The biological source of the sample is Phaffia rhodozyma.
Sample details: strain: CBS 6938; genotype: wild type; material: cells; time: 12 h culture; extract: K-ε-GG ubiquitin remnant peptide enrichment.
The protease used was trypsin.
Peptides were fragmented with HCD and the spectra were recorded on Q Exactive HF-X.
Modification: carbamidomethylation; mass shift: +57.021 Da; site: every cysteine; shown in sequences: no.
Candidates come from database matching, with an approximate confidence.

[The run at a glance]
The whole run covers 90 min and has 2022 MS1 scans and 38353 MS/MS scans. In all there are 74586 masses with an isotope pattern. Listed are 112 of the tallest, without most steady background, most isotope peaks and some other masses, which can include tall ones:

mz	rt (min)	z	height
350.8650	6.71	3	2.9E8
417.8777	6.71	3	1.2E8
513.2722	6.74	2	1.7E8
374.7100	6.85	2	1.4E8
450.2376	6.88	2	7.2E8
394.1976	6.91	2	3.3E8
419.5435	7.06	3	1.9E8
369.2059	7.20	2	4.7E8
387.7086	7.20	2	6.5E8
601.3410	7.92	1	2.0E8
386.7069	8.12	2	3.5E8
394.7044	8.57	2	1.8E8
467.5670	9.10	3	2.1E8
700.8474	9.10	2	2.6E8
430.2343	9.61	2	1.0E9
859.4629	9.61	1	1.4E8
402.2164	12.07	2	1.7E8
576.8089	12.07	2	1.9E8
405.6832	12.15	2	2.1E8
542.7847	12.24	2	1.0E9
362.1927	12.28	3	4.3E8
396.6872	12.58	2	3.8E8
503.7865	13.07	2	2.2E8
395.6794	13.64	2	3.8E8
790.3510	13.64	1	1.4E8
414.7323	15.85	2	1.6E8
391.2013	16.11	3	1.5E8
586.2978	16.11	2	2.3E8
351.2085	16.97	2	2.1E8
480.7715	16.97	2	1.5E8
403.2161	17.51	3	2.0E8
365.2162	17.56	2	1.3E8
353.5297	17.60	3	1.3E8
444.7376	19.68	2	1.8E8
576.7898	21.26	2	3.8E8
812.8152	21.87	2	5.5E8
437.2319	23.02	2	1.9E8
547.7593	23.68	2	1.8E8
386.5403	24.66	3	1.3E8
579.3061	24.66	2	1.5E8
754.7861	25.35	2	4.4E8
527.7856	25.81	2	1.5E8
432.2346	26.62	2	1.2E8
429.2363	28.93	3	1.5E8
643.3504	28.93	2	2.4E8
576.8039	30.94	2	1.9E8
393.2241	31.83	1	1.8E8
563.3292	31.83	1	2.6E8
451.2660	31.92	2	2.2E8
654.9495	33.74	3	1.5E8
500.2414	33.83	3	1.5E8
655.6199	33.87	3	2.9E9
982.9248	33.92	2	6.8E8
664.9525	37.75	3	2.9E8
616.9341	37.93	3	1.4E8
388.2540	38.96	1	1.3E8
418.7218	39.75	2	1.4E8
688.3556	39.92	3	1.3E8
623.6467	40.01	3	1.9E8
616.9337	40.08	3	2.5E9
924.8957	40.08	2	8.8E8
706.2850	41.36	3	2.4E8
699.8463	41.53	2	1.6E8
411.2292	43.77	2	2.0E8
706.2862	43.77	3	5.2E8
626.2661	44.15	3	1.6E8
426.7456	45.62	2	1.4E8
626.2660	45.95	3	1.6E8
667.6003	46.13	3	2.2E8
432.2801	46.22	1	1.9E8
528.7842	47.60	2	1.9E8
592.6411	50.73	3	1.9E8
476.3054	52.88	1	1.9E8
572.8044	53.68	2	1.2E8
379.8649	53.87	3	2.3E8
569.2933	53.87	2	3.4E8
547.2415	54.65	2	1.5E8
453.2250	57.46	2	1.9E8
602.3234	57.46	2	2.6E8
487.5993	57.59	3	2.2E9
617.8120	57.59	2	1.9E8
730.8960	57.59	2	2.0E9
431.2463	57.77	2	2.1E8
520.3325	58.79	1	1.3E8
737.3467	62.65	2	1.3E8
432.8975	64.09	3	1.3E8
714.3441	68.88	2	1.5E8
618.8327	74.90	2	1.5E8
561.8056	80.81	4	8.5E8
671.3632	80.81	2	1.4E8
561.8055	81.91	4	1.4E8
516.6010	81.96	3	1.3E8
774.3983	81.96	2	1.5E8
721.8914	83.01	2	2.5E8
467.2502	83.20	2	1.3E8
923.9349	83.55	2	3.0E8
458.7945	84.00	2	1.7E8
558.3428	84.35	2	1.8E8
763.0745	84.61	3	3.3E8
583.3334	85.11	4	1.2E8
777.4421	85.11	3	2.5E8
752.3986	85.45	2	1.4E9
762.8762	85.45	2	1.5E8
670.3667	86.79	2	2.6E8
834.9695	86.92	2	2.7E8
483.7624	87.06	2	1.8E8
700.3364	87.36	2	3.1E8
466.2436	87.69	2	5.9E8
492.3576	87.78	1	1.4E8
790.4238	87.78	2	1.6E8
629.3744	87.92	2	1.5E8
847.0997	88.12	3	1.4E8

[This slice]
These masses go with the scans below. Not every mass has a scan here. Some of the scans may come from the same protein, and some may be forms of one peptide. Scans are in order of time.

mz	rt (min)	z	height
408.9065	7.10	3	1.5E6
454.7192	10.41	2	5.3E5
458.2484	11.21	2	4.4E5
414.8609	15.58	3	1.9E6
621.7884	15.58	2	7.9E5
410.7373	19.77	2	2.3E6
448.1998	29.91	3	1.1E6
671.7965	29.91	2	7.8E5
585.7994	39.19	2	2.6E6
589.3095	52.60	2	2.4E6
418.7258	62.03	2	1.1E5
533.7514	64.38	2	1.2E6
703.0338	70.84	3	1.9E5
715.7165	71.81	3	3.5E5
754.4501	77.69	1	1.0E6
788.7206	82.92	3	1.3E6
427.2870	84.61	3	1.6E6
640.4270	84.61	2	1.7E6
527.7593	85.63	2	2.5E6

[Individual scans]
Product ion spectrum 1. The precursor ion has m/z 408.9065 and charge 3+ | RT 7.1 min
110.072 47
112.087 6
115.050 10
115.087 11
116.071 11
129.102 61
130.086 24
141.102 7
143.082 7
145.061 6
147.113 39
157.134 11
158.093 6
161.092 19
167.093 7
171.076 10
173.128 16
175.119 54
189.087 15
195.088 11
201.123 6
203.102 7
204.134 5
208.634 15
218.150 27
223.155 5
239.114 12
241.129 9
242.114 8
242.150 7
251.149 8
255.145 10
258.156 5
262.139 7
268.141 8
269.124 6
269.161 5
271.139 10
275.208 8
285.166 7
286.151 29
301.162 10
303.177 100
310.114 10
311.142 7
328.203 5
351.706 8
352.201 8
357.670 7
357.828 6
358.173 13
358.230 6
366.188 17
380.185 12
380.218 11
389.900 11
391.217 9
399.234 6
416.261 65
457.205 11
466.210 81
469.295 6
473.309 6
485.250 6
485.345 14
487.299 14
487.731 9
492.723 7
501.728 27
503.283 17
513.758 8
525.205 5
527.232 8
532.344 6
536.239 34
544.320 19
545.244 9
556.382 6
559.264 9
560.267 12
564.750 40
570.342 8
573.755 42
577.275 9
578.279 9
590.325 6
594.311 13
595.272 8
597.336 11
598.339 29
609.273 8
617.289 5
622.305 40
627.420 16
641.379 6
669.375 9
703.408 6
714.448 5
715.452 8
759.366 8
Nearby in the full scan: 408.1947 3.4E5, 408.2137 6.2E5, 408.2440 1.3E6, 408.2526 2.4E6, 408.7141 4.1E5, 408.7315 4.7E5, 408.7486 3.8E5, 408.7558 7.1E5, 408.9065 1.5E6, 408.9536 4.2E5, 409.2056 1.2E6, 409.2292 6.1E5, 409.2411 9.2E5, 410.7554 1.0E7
Labelled peaks: no assignments
Plausible peptides: unidentified

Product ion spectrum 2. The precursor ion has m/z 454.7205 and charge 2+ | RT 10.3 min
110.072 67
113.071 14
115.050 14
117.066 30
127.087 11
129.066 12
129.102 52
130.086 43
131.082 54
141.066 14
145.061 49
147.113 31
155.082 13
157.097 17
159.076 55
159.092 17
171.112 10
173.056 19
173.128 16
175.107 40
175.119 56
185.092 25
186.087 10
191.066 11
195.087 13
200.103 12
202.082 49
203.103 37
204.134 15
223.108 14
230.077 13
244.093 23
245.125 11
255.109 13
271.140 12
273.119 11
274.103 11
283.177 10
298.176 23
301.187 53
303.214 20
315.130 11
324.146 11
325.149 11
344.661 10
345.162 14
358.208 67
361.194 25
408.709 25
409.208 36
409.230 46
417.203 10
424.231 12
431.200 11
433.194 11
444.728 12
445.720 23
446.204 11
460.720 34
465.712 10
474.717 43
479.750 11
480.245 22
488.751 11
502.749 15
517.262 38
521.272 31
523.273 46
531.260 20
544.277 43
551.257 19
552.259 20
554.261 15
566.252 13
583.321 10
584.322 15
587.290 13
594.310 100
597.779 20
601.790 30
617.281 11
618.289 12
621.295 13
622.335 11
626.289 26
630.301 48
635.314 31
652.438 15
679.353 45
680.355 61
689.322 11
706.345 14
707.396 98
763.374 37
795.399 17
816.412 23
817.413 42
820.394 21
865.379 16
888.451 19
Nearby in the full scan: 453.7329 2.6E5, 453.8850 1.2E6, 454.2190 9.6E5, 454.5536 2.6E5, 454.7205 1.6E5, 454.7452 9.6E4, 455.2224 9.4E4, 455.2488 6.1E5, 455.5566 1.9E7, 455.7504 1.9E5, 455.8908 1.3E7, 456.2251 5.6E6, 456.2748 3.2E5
Labelled peaks: y1 147.11 | y2 204.13 | y3 301.19 | y4 358.21 | y5 521.27 | y6 635.31 | y7 706.35 | y8 763.37 | y9 820.39 | b2 145.06 | b3 202.08 | b4 273.12 | y1-H2O 129.10 | y1-NH3 130.09 | y3-H2O 283.18 | y6-NH3 618.29 | y7-NH3 689.32 | y7-NH3++ 345.16 | b4-H2O 255.11 | a2 117.07 | a4 245.13 | int GGA 186.09
Plausible peptides:
1. SGGANYGPGK picked at isotope +1 99%
From: Adf-like domain-containing protein (A0A0F7STG8, Phaffia rhodozyma)

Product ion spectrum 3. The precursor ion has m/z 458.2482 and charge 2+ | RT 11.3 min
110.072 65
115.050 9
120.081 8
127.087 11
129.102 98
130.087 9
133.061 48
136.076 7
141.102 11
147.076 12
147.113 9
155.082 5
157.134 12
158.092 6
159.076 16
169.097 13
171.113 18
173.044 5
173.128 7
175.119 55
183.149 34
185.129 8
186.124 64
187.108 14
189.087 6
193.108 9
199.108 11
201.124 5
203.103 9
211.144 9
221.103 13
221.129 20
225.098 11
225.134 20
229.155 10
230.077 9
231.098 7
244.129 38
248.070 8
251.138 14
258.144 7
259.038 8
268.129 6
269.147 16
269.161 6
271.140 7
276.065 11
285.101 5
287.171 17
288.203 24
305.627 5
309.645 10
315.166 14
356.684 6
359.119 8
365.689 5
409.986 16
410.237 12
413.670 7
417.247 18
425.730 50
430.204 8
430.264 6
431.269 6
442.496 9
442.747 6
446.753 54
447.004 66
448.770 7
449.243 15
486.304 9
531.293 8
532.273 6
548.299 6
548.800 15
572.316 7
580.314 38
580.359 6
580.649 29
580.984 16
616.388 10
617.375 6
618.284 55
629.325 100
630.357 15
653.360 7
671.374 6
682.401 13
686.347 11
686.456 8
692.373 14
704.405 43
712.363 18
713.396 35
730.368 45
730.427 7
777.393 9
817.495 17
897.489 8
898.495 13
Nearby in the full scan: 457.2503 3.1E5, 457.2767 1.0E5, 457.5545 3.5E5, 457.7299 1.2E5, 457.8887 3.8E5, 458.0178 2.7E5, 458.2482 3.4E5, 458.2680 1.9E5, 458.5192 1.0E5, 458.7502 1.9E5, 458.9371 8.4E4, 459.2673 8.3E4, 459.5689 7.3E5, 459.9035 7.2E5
Labelled peaks: y1 175.12 | y2 288.20 | y3 417.25 | y4 532.27 | y5 629.33 | y5++ 315.17 | y6 730.37 | y6++ 365.69 | b2 186.12 | b3 287.17 | y1-NH3 158.09 | y6-H2O 712.36 | y6-H2O++ 356.68 | b2-NH3 169.10 | b3-H2O 269.16 | p-H2O++ 449.24
Plausible peptides:
1. GKTPDEIR 99%
From: E3 ubiquitin ligase complex SCF subunit (A0A0F7SP47, Phaffia rhodozyma)

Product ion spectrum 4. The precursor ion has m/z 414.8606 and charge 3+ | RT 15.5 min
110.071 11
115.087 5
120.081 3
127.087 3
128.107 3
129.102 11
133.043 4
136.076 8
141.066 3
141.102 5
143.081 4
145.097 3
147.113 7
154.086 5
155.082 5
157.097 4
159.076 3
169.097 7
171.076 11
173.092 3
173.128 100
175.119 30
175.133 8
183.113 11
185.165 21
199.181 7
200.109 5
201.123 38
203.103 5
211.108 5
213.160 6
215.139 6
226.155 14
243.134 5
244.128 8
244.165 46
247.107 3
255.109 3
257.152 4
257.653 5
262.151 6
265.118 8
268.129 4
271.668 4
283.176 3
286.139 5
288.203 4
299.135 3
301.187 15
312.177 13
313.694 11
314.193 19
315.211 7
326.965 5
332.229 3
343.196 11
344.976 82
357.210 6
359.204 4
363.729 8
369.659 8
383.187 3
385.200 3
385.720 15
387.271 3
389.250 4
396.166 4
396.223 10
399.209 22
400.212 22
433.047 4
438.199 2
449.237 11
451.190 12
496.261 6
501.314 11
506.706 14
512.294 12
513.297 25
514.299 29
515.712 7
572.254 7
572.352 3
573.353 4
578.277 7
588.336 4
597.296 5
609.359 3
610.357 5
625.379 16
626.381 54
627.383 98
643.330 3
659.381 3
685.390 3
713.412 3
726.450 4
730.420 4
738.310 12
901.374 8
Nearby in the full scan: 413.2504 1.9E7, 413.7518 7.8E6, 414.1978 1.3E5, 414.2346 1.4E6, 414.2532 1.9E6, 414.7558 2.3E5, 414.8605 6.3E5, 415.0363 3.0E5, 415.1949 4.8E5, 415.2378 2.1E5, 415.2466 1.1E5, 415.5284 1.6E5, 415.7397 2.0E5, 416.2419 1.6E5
Labelled peaks: y1 175.12 | y2 312.18 | y3 449.24 | y4 578.28 | y5 738.31 | y5++ 369.66 | y6 901.37 | y6++ 451.19 | y7++ 515.71 | y8++ 572.25 | b2 213.16 | y7-H2O++ 506.71 | a2 185.17 | imm H 110.07 | imm C(cam) 133.04 | imm Y 136.08
Plausible peptides:
1. VLEYCEHHR 99%
From: E3 ubiquitin ligase complex SCF subunit (A0A0F7SP47, Phaffia rhodozyma)

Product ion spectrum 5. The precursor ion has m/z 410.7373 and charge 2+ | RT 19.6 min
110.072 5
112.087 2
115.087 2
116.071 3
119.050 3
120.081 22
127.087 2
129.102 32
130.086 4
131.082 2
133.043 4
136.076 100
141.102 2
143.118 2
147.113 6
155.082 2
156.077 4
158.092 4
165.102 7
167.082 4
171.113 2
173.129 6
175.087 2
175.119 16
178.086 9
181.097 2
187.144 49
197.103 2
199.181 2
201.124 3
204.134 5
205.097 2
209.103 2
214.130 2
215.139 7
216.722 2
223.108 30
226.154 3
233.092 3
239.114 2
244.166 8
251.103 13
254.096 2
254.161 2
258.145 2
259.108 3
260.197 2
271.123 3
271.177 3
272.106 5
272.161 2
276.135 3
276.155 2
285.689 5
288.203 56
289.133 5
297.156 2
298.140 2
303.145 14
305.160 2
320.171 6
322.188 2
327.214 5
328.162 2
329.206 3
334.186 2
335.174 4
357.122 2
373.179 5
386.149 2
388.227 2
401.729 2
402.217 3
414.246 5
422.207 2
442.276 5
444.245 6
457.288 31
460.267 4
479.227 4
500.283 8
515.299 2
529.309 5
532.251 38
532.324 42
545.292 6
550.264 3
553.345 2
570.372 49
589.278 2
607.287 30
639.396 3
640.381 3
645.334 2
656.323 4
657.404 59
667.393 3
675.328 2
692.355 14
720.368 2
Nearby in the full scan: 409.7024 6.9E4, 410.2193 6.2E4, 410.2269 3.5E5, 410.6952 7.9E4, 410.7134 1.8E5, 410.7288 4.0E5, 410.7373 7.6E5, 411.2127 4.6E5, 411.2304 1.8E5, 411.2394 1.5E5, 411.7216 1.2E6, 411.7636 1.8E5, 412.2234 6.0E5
Labelled peaks: y1 147.11 | y2 244.17 | y4 457.29 | y5 570.37 | y5++ 285.69 | y6 657.40 | y6++ 329.21 | b2 251.10 | y1-H2O 129.10 | y1-NH3 130.09 | y2-H2O 226.15 | y5-NH3 553.35 | y6-H2O 639.40 | y6-NH3 640.38 | b2-H2O 233.09 | a2 223.11 | p-H2O++ 401.73 | int SLG 258.15 | int LGR 327.21 | int SLGR 414.25 | imm R-NH3 112.09 | imm Y 136.08
Plausible peptides:
1. YSLGRPK 75%
2. something else 25%
From: 3-isopropylmalate dehydrogenase (A0A0F7SV91, Phaffia rhodozyma), if the peptide is right
Probable second peptide in the scan: TLGAGSMGK (2+, m/z 411.21): y2 204.13 | b2 215.14 | b3 272.16 | y3 335.17 | y4 422.21 | y5 479.23 | y6 550.26 | y7 607.29 | y8 720.37

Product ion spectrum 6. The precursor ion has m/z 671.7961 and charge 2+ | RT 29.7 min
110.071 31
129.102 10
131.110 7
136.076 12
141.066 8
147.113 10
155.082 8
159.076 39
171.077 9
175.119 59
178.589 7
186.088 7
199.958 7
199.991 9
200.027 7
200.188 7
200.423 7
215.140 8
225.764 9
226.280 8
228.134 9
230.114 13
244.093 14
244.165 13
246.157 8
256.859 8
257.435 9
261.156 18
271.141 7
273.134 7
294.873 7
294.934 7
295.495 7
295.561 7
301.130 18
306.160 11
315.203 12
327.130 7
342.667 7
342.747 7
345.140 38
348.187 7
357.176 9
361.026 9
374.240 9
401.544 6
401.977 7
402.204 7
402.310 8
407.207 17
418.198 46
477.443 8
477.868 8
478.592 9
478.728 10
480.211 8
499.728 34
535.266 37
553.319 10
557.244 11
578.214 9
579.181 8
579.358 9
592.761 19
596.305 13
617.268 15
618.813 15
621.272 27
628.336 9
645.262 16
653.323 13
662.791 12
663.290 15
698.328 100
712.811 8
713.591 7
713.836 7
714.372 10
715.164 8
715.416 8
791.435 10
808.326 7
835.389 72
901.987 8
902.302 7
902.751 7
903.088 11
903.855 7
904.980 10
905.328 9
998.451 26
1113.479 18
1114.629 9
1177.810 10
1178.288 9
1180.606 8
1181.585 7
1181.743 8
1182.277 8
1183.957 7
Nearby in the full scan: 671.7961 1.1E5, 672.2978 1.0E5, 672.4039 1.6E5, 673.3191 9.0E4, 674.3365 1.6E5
Labelled peaks: y1 175.12 | y2 306.16 | y3 407.21 | y4 535.27 | y5 698.33 | y6 835.39 | y6++ 418.20 | y7 998.45 | y7++ 499.73 | y8 1113.48 | y8++ 557.24 | y9++ 592.76 | y10++ 621.27 | b2 159.08 | b3 230.11 | b4 345.14 | b6 645.26 | b7 808.33 | b2-H2O 141.07 | b4-H2O 327.13 | a6 617.27 | p-H2O++ 662.79 | int GAD 244.09 | int YH-CO 273.13 | int YH 301.13 | imm H 110.07 | imm Y 136.08 | p-H2O++ iso1 663.29
Plausible peptides:
1. TGADYHYQTMR 99%
From: poly(A)-specific ribonuclease (A0A0F7SLE0, Phaffia rhodozyma)

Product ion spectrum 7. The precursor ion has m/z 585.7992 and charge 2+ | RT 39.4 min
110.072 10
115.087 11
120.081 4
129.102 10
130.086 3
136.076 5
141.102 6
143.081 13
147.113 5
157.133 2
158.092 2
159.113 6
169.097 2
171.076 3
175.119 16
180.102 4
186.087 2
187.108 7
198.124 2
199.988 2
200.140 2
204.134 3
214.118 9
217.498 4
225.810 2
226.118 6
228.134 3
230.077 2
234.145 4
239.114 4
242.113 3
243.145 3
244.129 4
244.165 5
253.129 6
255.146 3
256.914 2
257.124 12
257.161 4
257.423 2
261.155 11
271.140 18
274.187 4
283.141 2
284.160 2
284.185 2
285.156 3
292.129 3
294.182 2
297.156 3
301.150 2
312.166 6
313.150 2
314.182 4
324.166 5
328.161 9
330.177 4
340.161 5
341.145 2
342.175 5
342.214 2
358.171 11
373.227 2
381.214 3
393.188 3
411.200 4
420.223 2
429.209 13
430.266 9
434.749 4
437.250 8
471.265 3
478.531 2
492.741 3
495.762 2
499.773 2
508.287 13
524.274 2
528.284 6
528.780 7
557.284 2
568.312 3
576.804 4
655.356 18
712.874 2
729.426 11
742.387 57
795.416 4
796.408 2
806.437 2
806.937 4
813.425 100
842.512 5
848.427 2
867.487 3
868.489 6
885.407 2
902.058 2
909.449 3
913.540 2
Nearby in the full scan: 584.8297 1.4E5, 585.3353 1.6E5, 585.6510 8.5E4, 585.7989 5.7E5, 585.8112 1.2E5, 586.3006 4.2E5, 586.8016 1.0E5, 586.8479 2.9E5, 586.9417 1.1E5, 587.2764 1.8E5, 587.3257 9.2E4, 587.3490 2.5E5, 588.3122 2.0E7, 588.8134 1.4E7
Labelled peaks: y1 175.12 | y2 274.19 | y3 437.25 | y4 508.29 | y5 655.36 | y6 742.39 | y7 813.43 | y8++ 528.28 | b2 358.17 | b3 429.21 | y1-NH3 158.09 | y2-NH3 257.16 | y3-NH3 420.22 | y7-H2O 795.42 | b2-H2O 340.16 | b2-NH3 341.15 | b3-H2O 411.20 | a2 330.18 | int K(gg)A 314.18 | imm F 120.08 | imm Y 136.08
Plausible peptides:
1. DK(gg)ASFAYVR 99%
From: Adf-like domain-containing protein (A0A0F7STG8, Phaffia rhodozyma)

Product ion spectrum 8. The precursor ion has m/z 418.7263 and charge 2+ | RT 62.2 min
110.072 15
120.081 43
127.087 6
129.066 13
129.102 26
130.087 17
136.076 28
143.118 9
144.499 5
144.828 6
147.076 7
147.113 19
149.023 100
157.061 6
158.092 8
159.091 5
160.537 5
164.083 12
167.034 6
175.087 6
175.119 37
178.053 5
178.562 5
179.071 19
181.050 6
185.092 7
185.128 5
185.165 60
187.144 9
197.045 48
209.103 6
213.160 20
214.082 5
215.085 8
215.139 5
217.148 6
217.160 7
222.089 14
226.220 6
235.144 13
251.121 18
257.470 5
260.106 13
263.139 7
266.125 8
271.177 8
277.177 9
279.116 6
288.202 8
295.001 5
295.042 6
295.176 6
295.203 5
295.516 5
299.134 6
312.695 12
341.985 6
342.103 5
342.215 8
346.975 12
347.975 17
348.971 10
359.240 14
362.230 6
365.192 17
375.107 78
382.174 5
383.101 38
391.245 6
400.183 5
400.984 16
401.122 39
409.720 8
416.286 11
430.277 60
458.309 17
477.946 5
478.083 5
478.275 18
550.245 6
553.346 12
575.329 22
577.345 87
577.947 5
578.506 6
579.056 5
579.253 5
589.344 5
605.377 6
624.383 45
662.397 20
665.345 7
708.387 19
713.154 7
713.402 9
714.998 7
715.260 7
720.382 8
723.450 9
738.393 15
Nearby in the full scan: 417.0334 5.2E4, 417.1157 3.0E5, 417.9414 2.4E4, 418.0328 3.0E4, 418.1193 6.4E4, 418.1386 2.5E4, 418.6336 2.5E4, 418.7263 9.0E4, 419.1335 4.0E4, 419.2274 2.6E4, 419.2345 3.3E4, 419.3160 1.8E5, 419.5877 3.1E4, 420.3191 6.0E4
Labelled peaks: y1 175.12 | y2 288.20 | y3 359.24 | y4 430.28 | y5 577.35 | y6 708.39 | b2 129.07 | b3 260.11 | y1-NH3 158.09 | y2-NH3 271.18 | y3-NH3 342.22 | p-H2O++ 409.72 | imm F 120.08
Plausible peptides:
1. GAMFAALR 99%
From: Predicted tRNA-splicing endonuclease subunit (A0A0F7SIW3, Phaffia rhodozyma)

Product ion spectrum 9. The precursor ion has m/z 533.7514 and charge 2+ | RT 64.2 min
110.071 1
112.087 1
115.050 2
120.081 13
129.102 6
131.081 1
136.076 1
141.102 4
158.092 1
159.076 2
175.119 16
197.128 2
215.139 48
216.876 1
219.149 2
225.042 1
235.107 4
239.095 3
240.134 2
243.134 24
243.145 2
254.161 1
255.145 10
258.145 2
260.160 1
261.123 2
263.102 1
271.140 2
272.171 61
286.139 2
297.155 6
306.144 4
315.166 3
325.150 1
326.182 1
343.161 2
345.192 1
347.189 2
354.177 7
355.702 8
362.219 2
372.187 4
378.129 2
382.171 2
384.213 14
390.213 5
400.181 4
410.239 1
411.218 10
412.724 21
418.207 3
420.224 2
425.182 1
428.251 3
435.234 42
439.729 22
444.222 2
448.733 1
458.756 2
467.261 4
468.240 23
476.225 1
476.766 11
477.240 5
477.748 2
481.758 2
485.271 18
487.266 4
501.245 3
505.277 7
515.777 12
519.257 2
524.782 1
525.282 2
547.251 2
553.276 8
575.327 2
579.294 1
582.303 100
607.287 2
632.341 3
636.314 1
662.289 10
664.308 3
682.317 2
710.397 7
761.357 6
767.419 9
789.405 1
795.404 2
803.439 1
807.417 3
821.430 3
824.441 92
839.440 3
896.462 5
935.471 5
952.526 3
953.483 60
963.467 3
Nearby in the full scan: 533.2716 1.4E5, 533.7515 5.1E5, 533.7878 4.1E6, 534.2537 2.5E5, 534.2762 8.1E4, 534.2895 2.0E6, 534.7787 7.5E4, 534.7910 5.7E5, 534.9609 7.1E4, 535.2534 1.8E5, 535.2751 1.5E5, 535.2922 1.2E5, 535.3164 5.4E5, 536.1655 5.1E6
Labelled peaks: y1 175.12 | y3 476.23 | y5 662.29 | y6 761.36 | b2 159.08 | b3 306.14 | y1-NH3 158.09 | b5-H2O 444.22 | a2 131.08 | imm R-NH3 112.09 | imm F 120.08
Plausible peptides:
1. TGFVGEWDR 90%
From: GET complex, subunit GET2 (A0A0F7SNQ2, Phaffia rhodozyma)

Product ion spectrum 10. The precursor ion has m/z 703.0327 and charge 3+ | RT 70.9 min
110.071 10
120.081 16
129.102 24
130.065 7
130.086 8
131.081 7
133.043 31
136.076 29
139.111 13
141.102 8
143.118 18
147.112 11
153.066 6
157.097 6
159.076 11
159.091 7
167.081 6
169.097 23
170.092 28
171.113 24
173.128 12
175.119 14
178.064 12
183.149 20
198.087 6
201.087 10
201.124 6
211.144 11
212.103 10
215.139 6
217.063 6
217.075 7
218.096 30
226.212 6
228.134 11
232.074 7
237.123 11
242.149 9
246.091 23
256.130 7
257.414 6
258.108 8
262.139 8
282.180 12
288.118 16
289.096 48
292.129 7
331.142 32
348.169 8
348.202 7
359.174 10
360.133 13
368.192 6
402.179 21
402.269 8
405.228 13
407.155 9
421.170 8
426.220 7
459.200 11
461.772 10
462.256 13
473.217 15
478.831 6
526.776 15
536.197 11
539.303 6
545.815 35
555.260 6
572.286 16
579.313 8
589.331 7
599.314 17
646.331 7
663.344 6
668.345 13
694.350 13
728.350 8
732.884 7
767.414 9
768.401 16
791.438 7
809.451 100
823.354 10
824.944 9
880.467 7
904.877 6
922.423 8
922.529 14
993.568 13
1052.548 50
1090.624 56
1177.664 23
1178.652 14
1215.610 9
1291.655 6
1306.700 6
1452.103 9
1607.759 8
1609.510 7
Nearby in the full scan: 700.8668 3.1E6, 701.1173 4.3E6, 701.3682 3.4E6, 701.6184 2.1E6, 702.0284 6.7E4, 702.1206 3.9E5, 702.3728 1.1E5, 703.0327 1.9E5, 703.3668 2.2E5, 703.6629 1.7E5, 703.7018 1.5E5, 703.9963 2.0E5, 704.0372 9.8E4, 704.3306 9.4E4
Labelled peaks: y1 147.11 | y2 262.14 | y4 462.26 | y5 599.31 | y7 809.45 | y7++ 405.23 | y8 922.53 | y8++ 461.77 | y9 993.57 | y10 1090.62 | y10++ 545.82 | y11 1177.66 | y11++ 589.33 | y12 1306.70 | y14++ 732.88 | y15++ 768.40 | y16++ 824.94 | y18+++ 646.33 | b2 171.11 | b3 331.14 | b4 459.20 | b5 572.29 | y1-H2O 129.10 | y1-NH3 130.09 | y7-H2O 791.44 | y17-NH3++ 880.47 | b5-NH3 555.26 | a2 143.12 | int SPA 256.13 | int PAL 282.18 | int SAE 288.12 | int PIH 348.20 | int ACQ 360.13 | int CQI 402.18 | int ACQI 473.22 | int PIHSID 663.34 | imm H 110.07 | imm C(cam) 133.04
Plausible peptides:
1. VACQIASAESPALPIHSIDK 99%
From: 3-isopropylmalate dehydrogenase (A0A0F7SV91, Phaffia rhodozyma)
Probable second peptide in the scan: NMIDYQEYPSTVELHNR (3+, m/z 703.66): y1 175.12 | b2 246.09 | b3 359.17 | y3 426.22 | y4 539.30 | y5 668.35 | y6 767.41 | y9 1052.55 | y10 1215.61

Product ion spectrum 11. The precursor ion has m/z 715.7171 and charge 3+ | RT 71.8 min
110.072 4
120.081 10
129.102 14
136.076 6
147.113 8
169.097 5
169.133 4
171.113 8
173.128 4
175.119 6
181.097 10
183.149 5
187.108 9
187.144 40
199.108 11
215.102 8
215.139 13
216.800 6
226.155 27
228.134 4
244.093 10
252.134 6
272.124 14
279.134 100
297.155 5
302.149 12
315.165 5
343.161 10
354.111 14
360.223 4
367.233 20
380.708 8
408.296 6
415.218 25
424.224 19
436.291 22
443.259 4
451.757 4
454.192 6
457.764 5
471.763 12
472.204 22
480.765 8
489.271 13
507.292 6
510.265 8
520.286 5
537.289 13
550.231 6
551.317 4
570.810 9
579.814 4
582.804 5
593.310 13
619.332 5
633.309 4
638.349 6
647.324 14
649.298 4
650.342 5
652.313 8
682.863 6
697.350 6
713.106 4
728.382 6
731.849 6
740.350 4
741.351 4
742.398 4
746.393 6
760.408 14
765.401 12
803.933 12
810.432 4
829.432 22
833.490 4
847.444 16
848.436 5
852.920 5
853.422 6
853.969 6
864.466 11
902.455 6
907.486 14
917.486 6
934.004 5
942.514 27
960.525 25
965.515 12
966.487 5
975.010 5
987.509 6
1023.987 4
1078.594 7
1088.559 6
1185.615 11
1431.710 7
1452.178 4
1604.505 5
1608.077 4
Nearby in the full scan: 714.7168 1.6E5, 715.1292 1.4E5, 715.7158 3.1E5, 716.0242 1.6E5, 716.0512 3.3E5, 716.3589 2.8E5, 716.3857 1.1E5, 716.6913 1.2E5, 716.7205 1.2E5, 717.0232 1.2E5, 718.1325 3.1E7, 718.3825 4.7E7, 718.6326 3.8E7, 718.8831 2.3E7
Labelled peaks: y2 279.13 | y4 489.27 | y9 987.51 | y10 1088.56 | y11 1185.62 | y11++ 593.31 | b2 215.14 | b5 510.27 | b6 647.32 | b7 760.41 | b7++ 380.71 | b8 847.44 | b8++ 424.22 | b9 960.53 | b9++ 480.77 | b11++ 579.81 | b14 1431.71 | b18++ 934.00 | b7-H2O 742.40 | b8-H2O++ 415.22 | b9-H2O 942.51 | b9-H2O++ 471.76 | b10-H2O++ 520.29 | b11-H2O++ 570.81 | a2 187.14 | a6 619.33 | int PT-CO 171.11 | int PT-H2O 181.10 | int PT 199.11 | int PK 226.16 | int PKPL 436.29 | int PTASD 472.20 | imm H 110.07 | imm Y 136.08
Plausible peptides:
1. TISHAHLSLPTASDPKPLPY 99%
From: Predicted tRNA-splicing endonuclease subunit (A0A0F7SIW3, Phaffia rhodozyma)

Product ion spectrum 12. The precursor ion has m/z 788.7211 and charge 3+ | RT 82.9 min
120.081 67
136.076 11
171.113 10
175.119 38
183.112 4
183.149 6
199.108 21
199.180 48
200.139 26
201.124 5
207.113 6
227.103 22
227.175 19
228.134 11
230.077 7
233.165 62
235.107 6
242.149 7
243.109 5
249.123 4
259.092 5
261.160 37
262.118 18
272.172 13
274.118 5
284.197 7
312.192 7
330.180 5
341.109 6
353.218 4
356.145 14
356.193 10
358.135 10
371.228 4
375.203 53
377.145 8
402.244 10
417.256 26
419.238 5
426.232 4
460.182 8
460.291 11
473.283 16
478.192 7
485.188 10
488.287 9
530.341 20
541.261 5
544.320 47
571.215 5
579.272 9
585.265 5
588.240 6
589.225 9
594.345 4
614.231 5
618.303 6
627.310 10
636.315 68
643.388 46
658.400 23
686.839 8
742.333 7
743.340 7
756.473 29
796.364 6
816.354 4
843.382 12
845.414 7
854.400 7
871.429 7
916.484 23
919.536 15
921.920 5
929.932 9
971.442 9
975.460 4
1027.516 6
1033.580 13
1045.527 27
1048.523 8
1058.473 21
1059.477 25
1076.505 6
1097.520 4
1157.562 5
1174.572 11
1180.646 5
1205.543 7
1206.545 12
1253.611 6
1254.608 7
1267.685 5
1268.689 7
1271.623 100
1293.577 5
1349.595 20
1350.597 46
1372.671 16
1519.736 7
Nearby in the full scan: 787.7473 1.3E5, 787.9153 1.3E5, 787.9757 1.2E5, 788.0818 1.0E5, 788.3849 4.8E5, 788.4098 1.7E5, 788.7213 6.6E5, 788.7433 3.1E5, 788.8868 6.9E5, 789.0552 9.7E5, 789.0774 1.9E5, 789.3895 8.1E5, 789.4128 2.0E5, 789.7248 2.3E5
Labelled peaks: y1 175.12 | y2 417.26 | y3 530.34 | y4 658.40 | y6 916.48 | y7 1045.53 | y8 1174.57 | y9 1271.62 | y9++ 636.32 | y10 1372.67 | y10++ 686.84 | y11 1519.74 | b2 261.16 | b3 375.20 | b4 488.29 | b7 845.41 | y7-H2O 1027.52 | y8-NH3++ 579.27 | y9-H2O 1253.61 | y9-H2O++ 627.31 | y14-H2O++ 929.93 | b8-NH3 975.46 | b9-NH3 1076.51 | a2 233.17 | a4 460.29 | int TP-CO 171.11 | int TP 199.11 | int NI-CO 200.14 | int PE 227.10 | int NI 228.13 | int ND 230.08 | int IQ 242.15 | int QN 243.11 | int FT 249.12 | int EE 259.09 | int FN 262.12 | int PEE 356.15 | int NIQ 356.19 | int QND 358.14 | int NDF 377.15 | int NDFT 478.19 | int PEEE 485.19 | int PEEEE 614.23 | imm F 120.08 | y9-H2O iso1 1254.61
Plausible peptides:
1. LFNIQNDFTPEEEEQIK(gg)R 99%
From: E3 ubiquitin ligase complex SCF subunit (A0A0F7SP47, Phaffia rhodozyma)

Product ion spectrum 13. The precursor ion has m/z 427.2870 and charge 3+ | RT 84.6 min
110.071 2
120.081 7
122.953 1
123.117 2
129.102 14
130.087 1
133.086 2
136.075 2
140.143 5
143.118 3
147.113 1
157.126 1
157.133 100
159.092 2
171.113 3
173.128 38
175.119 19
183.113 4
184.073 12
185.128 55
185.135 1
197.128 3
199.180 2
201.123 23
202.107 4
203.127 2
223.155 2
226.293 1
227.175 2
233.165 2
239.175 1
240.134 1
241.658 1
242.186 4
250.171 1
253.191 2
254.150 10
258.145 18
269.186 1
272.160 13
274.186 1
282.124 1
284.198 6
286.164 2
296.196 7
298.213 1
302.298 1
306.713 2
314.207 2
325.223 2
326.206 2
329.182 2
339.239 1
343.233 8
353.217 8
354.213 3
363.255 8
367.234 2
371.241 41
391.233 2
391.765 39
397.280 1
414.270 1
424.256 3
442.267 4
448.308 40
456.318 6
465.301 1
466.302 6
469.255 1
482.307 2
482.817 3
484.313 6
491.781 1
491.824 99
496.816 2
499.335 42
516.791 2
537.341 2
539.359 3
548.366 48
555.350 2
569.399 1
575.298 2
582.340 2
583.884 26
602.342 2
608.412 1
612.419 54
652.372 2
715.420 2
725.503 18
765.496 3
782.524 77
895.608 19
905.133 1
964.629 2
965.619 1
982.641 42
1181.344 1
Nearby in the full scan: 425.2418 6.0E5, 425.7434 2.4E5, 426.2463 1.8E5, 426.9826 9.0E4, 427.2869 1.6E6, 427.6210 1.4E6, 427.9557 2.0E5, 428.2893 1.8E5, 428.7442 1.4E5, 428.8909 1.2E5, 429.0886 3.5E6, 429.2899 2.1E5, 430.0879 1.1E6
Labelled peaks: y1 175.12 | y2 274.19 | y3 371.24 | y4 499.34 | y4++ 250.17 | y5 612.42 | y5++ 306.71 | y6 725.50 | y6++ 363.26 | y7 782.52 | y7++ 391.77 | y8 895.61 | y8++ 448.31 | y9 982.64 | y9++ 491.82 | y10++ 548.37 | y11++ 583.88 | b2 185.13 | b3 298.21 | b6 555.35 | y3-NH3 354.21 | y4-NH3 482.31 | y4-NH3++ 241.66 | y7-NH3 765.50 | y9-H2O 964.63 | y9-NH3 965.62 | y9-H2O++ 482.82 | y10-H2O++ 539.36 | b4-H2O 367.23 | b6-H2O 537.34 | a2 157.13 | int LG-CO 143.12 | int LG 171.11 | int IS-CO 173.13 | int IS-H2O 183.11 | int PV 197.13 | int LL-CO 199.18 | int IS 201.12 | int LL 227.18 | int SLG-H2O 240.13 | int LK 242.19 | int AIS-H2O 254.15 | int SLG 258.15 | int AIS 272.16 | int LGL 284.20 | int ISL-H2O 296.20 | int ISL 314.21 | int KPV 325.22 | int LKP 339.24 | int LGLL 397.28
Plausible peptides:
1. LAISLGLLKPVR 99%
From: Predicted tRNA-splicing endonuclease subunit (A0A0F7SIW3, Phaffia rhodozyma)

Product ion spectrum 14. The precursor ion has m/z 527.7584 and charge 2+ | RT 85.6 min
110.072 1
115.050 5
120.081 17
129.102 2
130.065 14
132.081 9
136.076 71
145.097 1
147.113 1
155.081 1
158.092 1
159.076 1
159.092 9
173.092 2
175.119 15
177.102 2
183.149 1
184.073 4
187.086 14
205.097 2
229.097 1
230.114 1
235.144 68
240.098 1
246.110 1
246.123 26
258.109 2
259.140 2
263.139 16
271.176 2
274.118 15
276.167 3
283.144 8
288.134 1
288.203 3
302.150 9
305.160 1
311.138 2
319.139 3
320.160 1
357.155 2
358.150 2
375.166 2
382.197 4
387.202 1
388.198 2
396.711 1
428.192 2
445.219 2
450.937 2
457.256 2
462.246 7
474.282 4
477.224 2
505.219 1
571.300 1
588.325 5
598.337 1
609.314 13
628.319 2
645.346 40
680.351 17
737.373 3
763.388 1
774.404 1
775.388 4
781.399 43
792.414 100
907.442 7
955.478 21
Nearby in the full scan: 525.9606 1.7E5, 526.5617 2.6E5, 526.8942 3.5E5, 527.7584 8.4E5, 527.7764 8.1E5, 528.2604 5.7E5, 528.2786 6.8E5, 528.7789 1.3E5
Labelled peaks: y1 175.12 | y2 276.17 | y3 462.25 | y4 609.31 | y4++ 305.16 | y5 680.35 | y6 781.40 | b2 274.12 | b3 375.17 | y1-NH3 158.09 | y2-NH3 259.14 | y3-NH3 445.22 | y6-H2O 763.39 | y6-H2O++ 382.20 | b3-H2O 357.16 | b4-H2O 428.19 | a2 246.12 | int TAF-H2O 302.15 | int TAF 320.16 | imm F 120.08 | imm W 159.09
Plausible peptides:
1. SWTAFWTR 99%
From: Predicted tRNA-splicing endonuclease subunit (A0A0F7SIW3, Phaffia rhodozyma)
Probable second peptide in the scan: VYFGNWLR (2+, m/z 527.78): b2 263.14 | y2 288.20 | y3 474.28 | y4 588.33 | y5 645.35 | y6 792.41 | y7 955.48

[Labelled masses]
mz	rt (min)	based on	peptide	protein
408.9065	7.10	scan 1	no label	-
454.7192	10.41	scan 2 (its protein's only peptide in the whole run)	SGGANYGPGK picked at isotope +1	Adf-like domain-containing protein (A0A0F7STG8) (rests on one peptide)
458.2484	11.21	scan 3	GKTPDEIR	E3 ubiquitin ligase complex SCF subunit (A0A0F7SP47)
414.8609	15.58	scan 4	VLEYCEHHR	E3 ubiquitin ligase complex SCF subunit (A0A0F7SP47)
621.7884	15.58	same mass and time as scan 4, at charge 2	VLEYCEHHR	E3 ubiquitin ligase complex SCF subunit (A0A0F7SP47)
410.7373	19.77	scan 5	YSLGRPK (uncertain)	3-isopropylmalate dehydrogenase (A0A0F7SV91), if the peptide is right
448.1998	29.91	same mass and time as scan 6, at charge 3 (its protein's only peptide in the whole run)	TGADYHYQTMR	poly(A)-specific ribonuclease (A0A0F7SLE0) (rests on one peptide)
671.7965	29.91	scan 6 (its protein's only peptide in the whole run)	TGADYHYQTMR	poly(A)-specific ribonuclease (A0A0F7SLE0) (rests on one peptide)
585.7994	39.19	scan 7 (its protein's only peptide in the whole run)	DK(gg)ASFAYVR	Adf-like domain-containing protein (A0A0F7STG8) (rests on one peptide)
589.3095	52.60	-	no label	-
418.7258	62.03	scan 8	GAMFAALR	Predicted tRNA-splicing endonuclease subunit (A0A0F7SIW3)
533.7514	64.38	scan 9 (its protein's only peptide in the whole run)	TGFVGEWDR	GET complex, subunit GET2 (A0A0F7SNQ2) (rests on one peptide)
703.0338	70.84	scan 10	VACQIASAESPALPIHSIDK	3-isopropylmalate dehydrogenase (A0A0F7SV91)
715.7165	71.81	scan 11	TISHAHLSLPTASDPKPLPY	Predicted tRNA-splicing endonuclease subunit (A0A0F7SIW3)
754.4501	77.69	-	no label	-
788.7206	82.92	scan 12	LFNIQNDFTPEEEEQIK(gg)R	E3 ubiquitin ligase complex SCF subunit (A0A0F7SP47)
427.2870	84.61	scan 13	LAISLGLLKPVR	Predicted tRNA-splicing endonuclease subunit (A0A0F7SIW3)
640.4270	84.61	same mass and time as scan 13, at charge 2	LAISLGLLKPVR	Predicted tRNA-splicing endonuclease subunit (A0A0F7SIW3)
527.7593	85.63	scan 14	SWTAFWTR	Predicted tRNA-splicing endonuclease subunit (A0A0F7SIW3)

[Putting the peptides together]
- Scans 2 and 7: 2 peptides of Adf-like domain-containing protein (A0A0F7STG8, Phaffia rhodozyma). These scans cover residues 58-66 and 136-145 of its 145 residues.
- Scans 3, 4 and 12: 3 peptides of E3 ubiquitin ligase complex SCF subunit (A0A0F7SP47, Phaffia rhodozyma). These scans cover residues 64-72, 138-145 and 147-164 of its 172 residues.
- Scans 8, 11, 13 and 14: 4 peptides of Predicted tRNA-splicing endonuclease subunit (A0A0F7SIW3, Phaffia rhodozyma). These scans cover residues 97-104, 113-132, 307-314 and 466-477 of its 593 residues.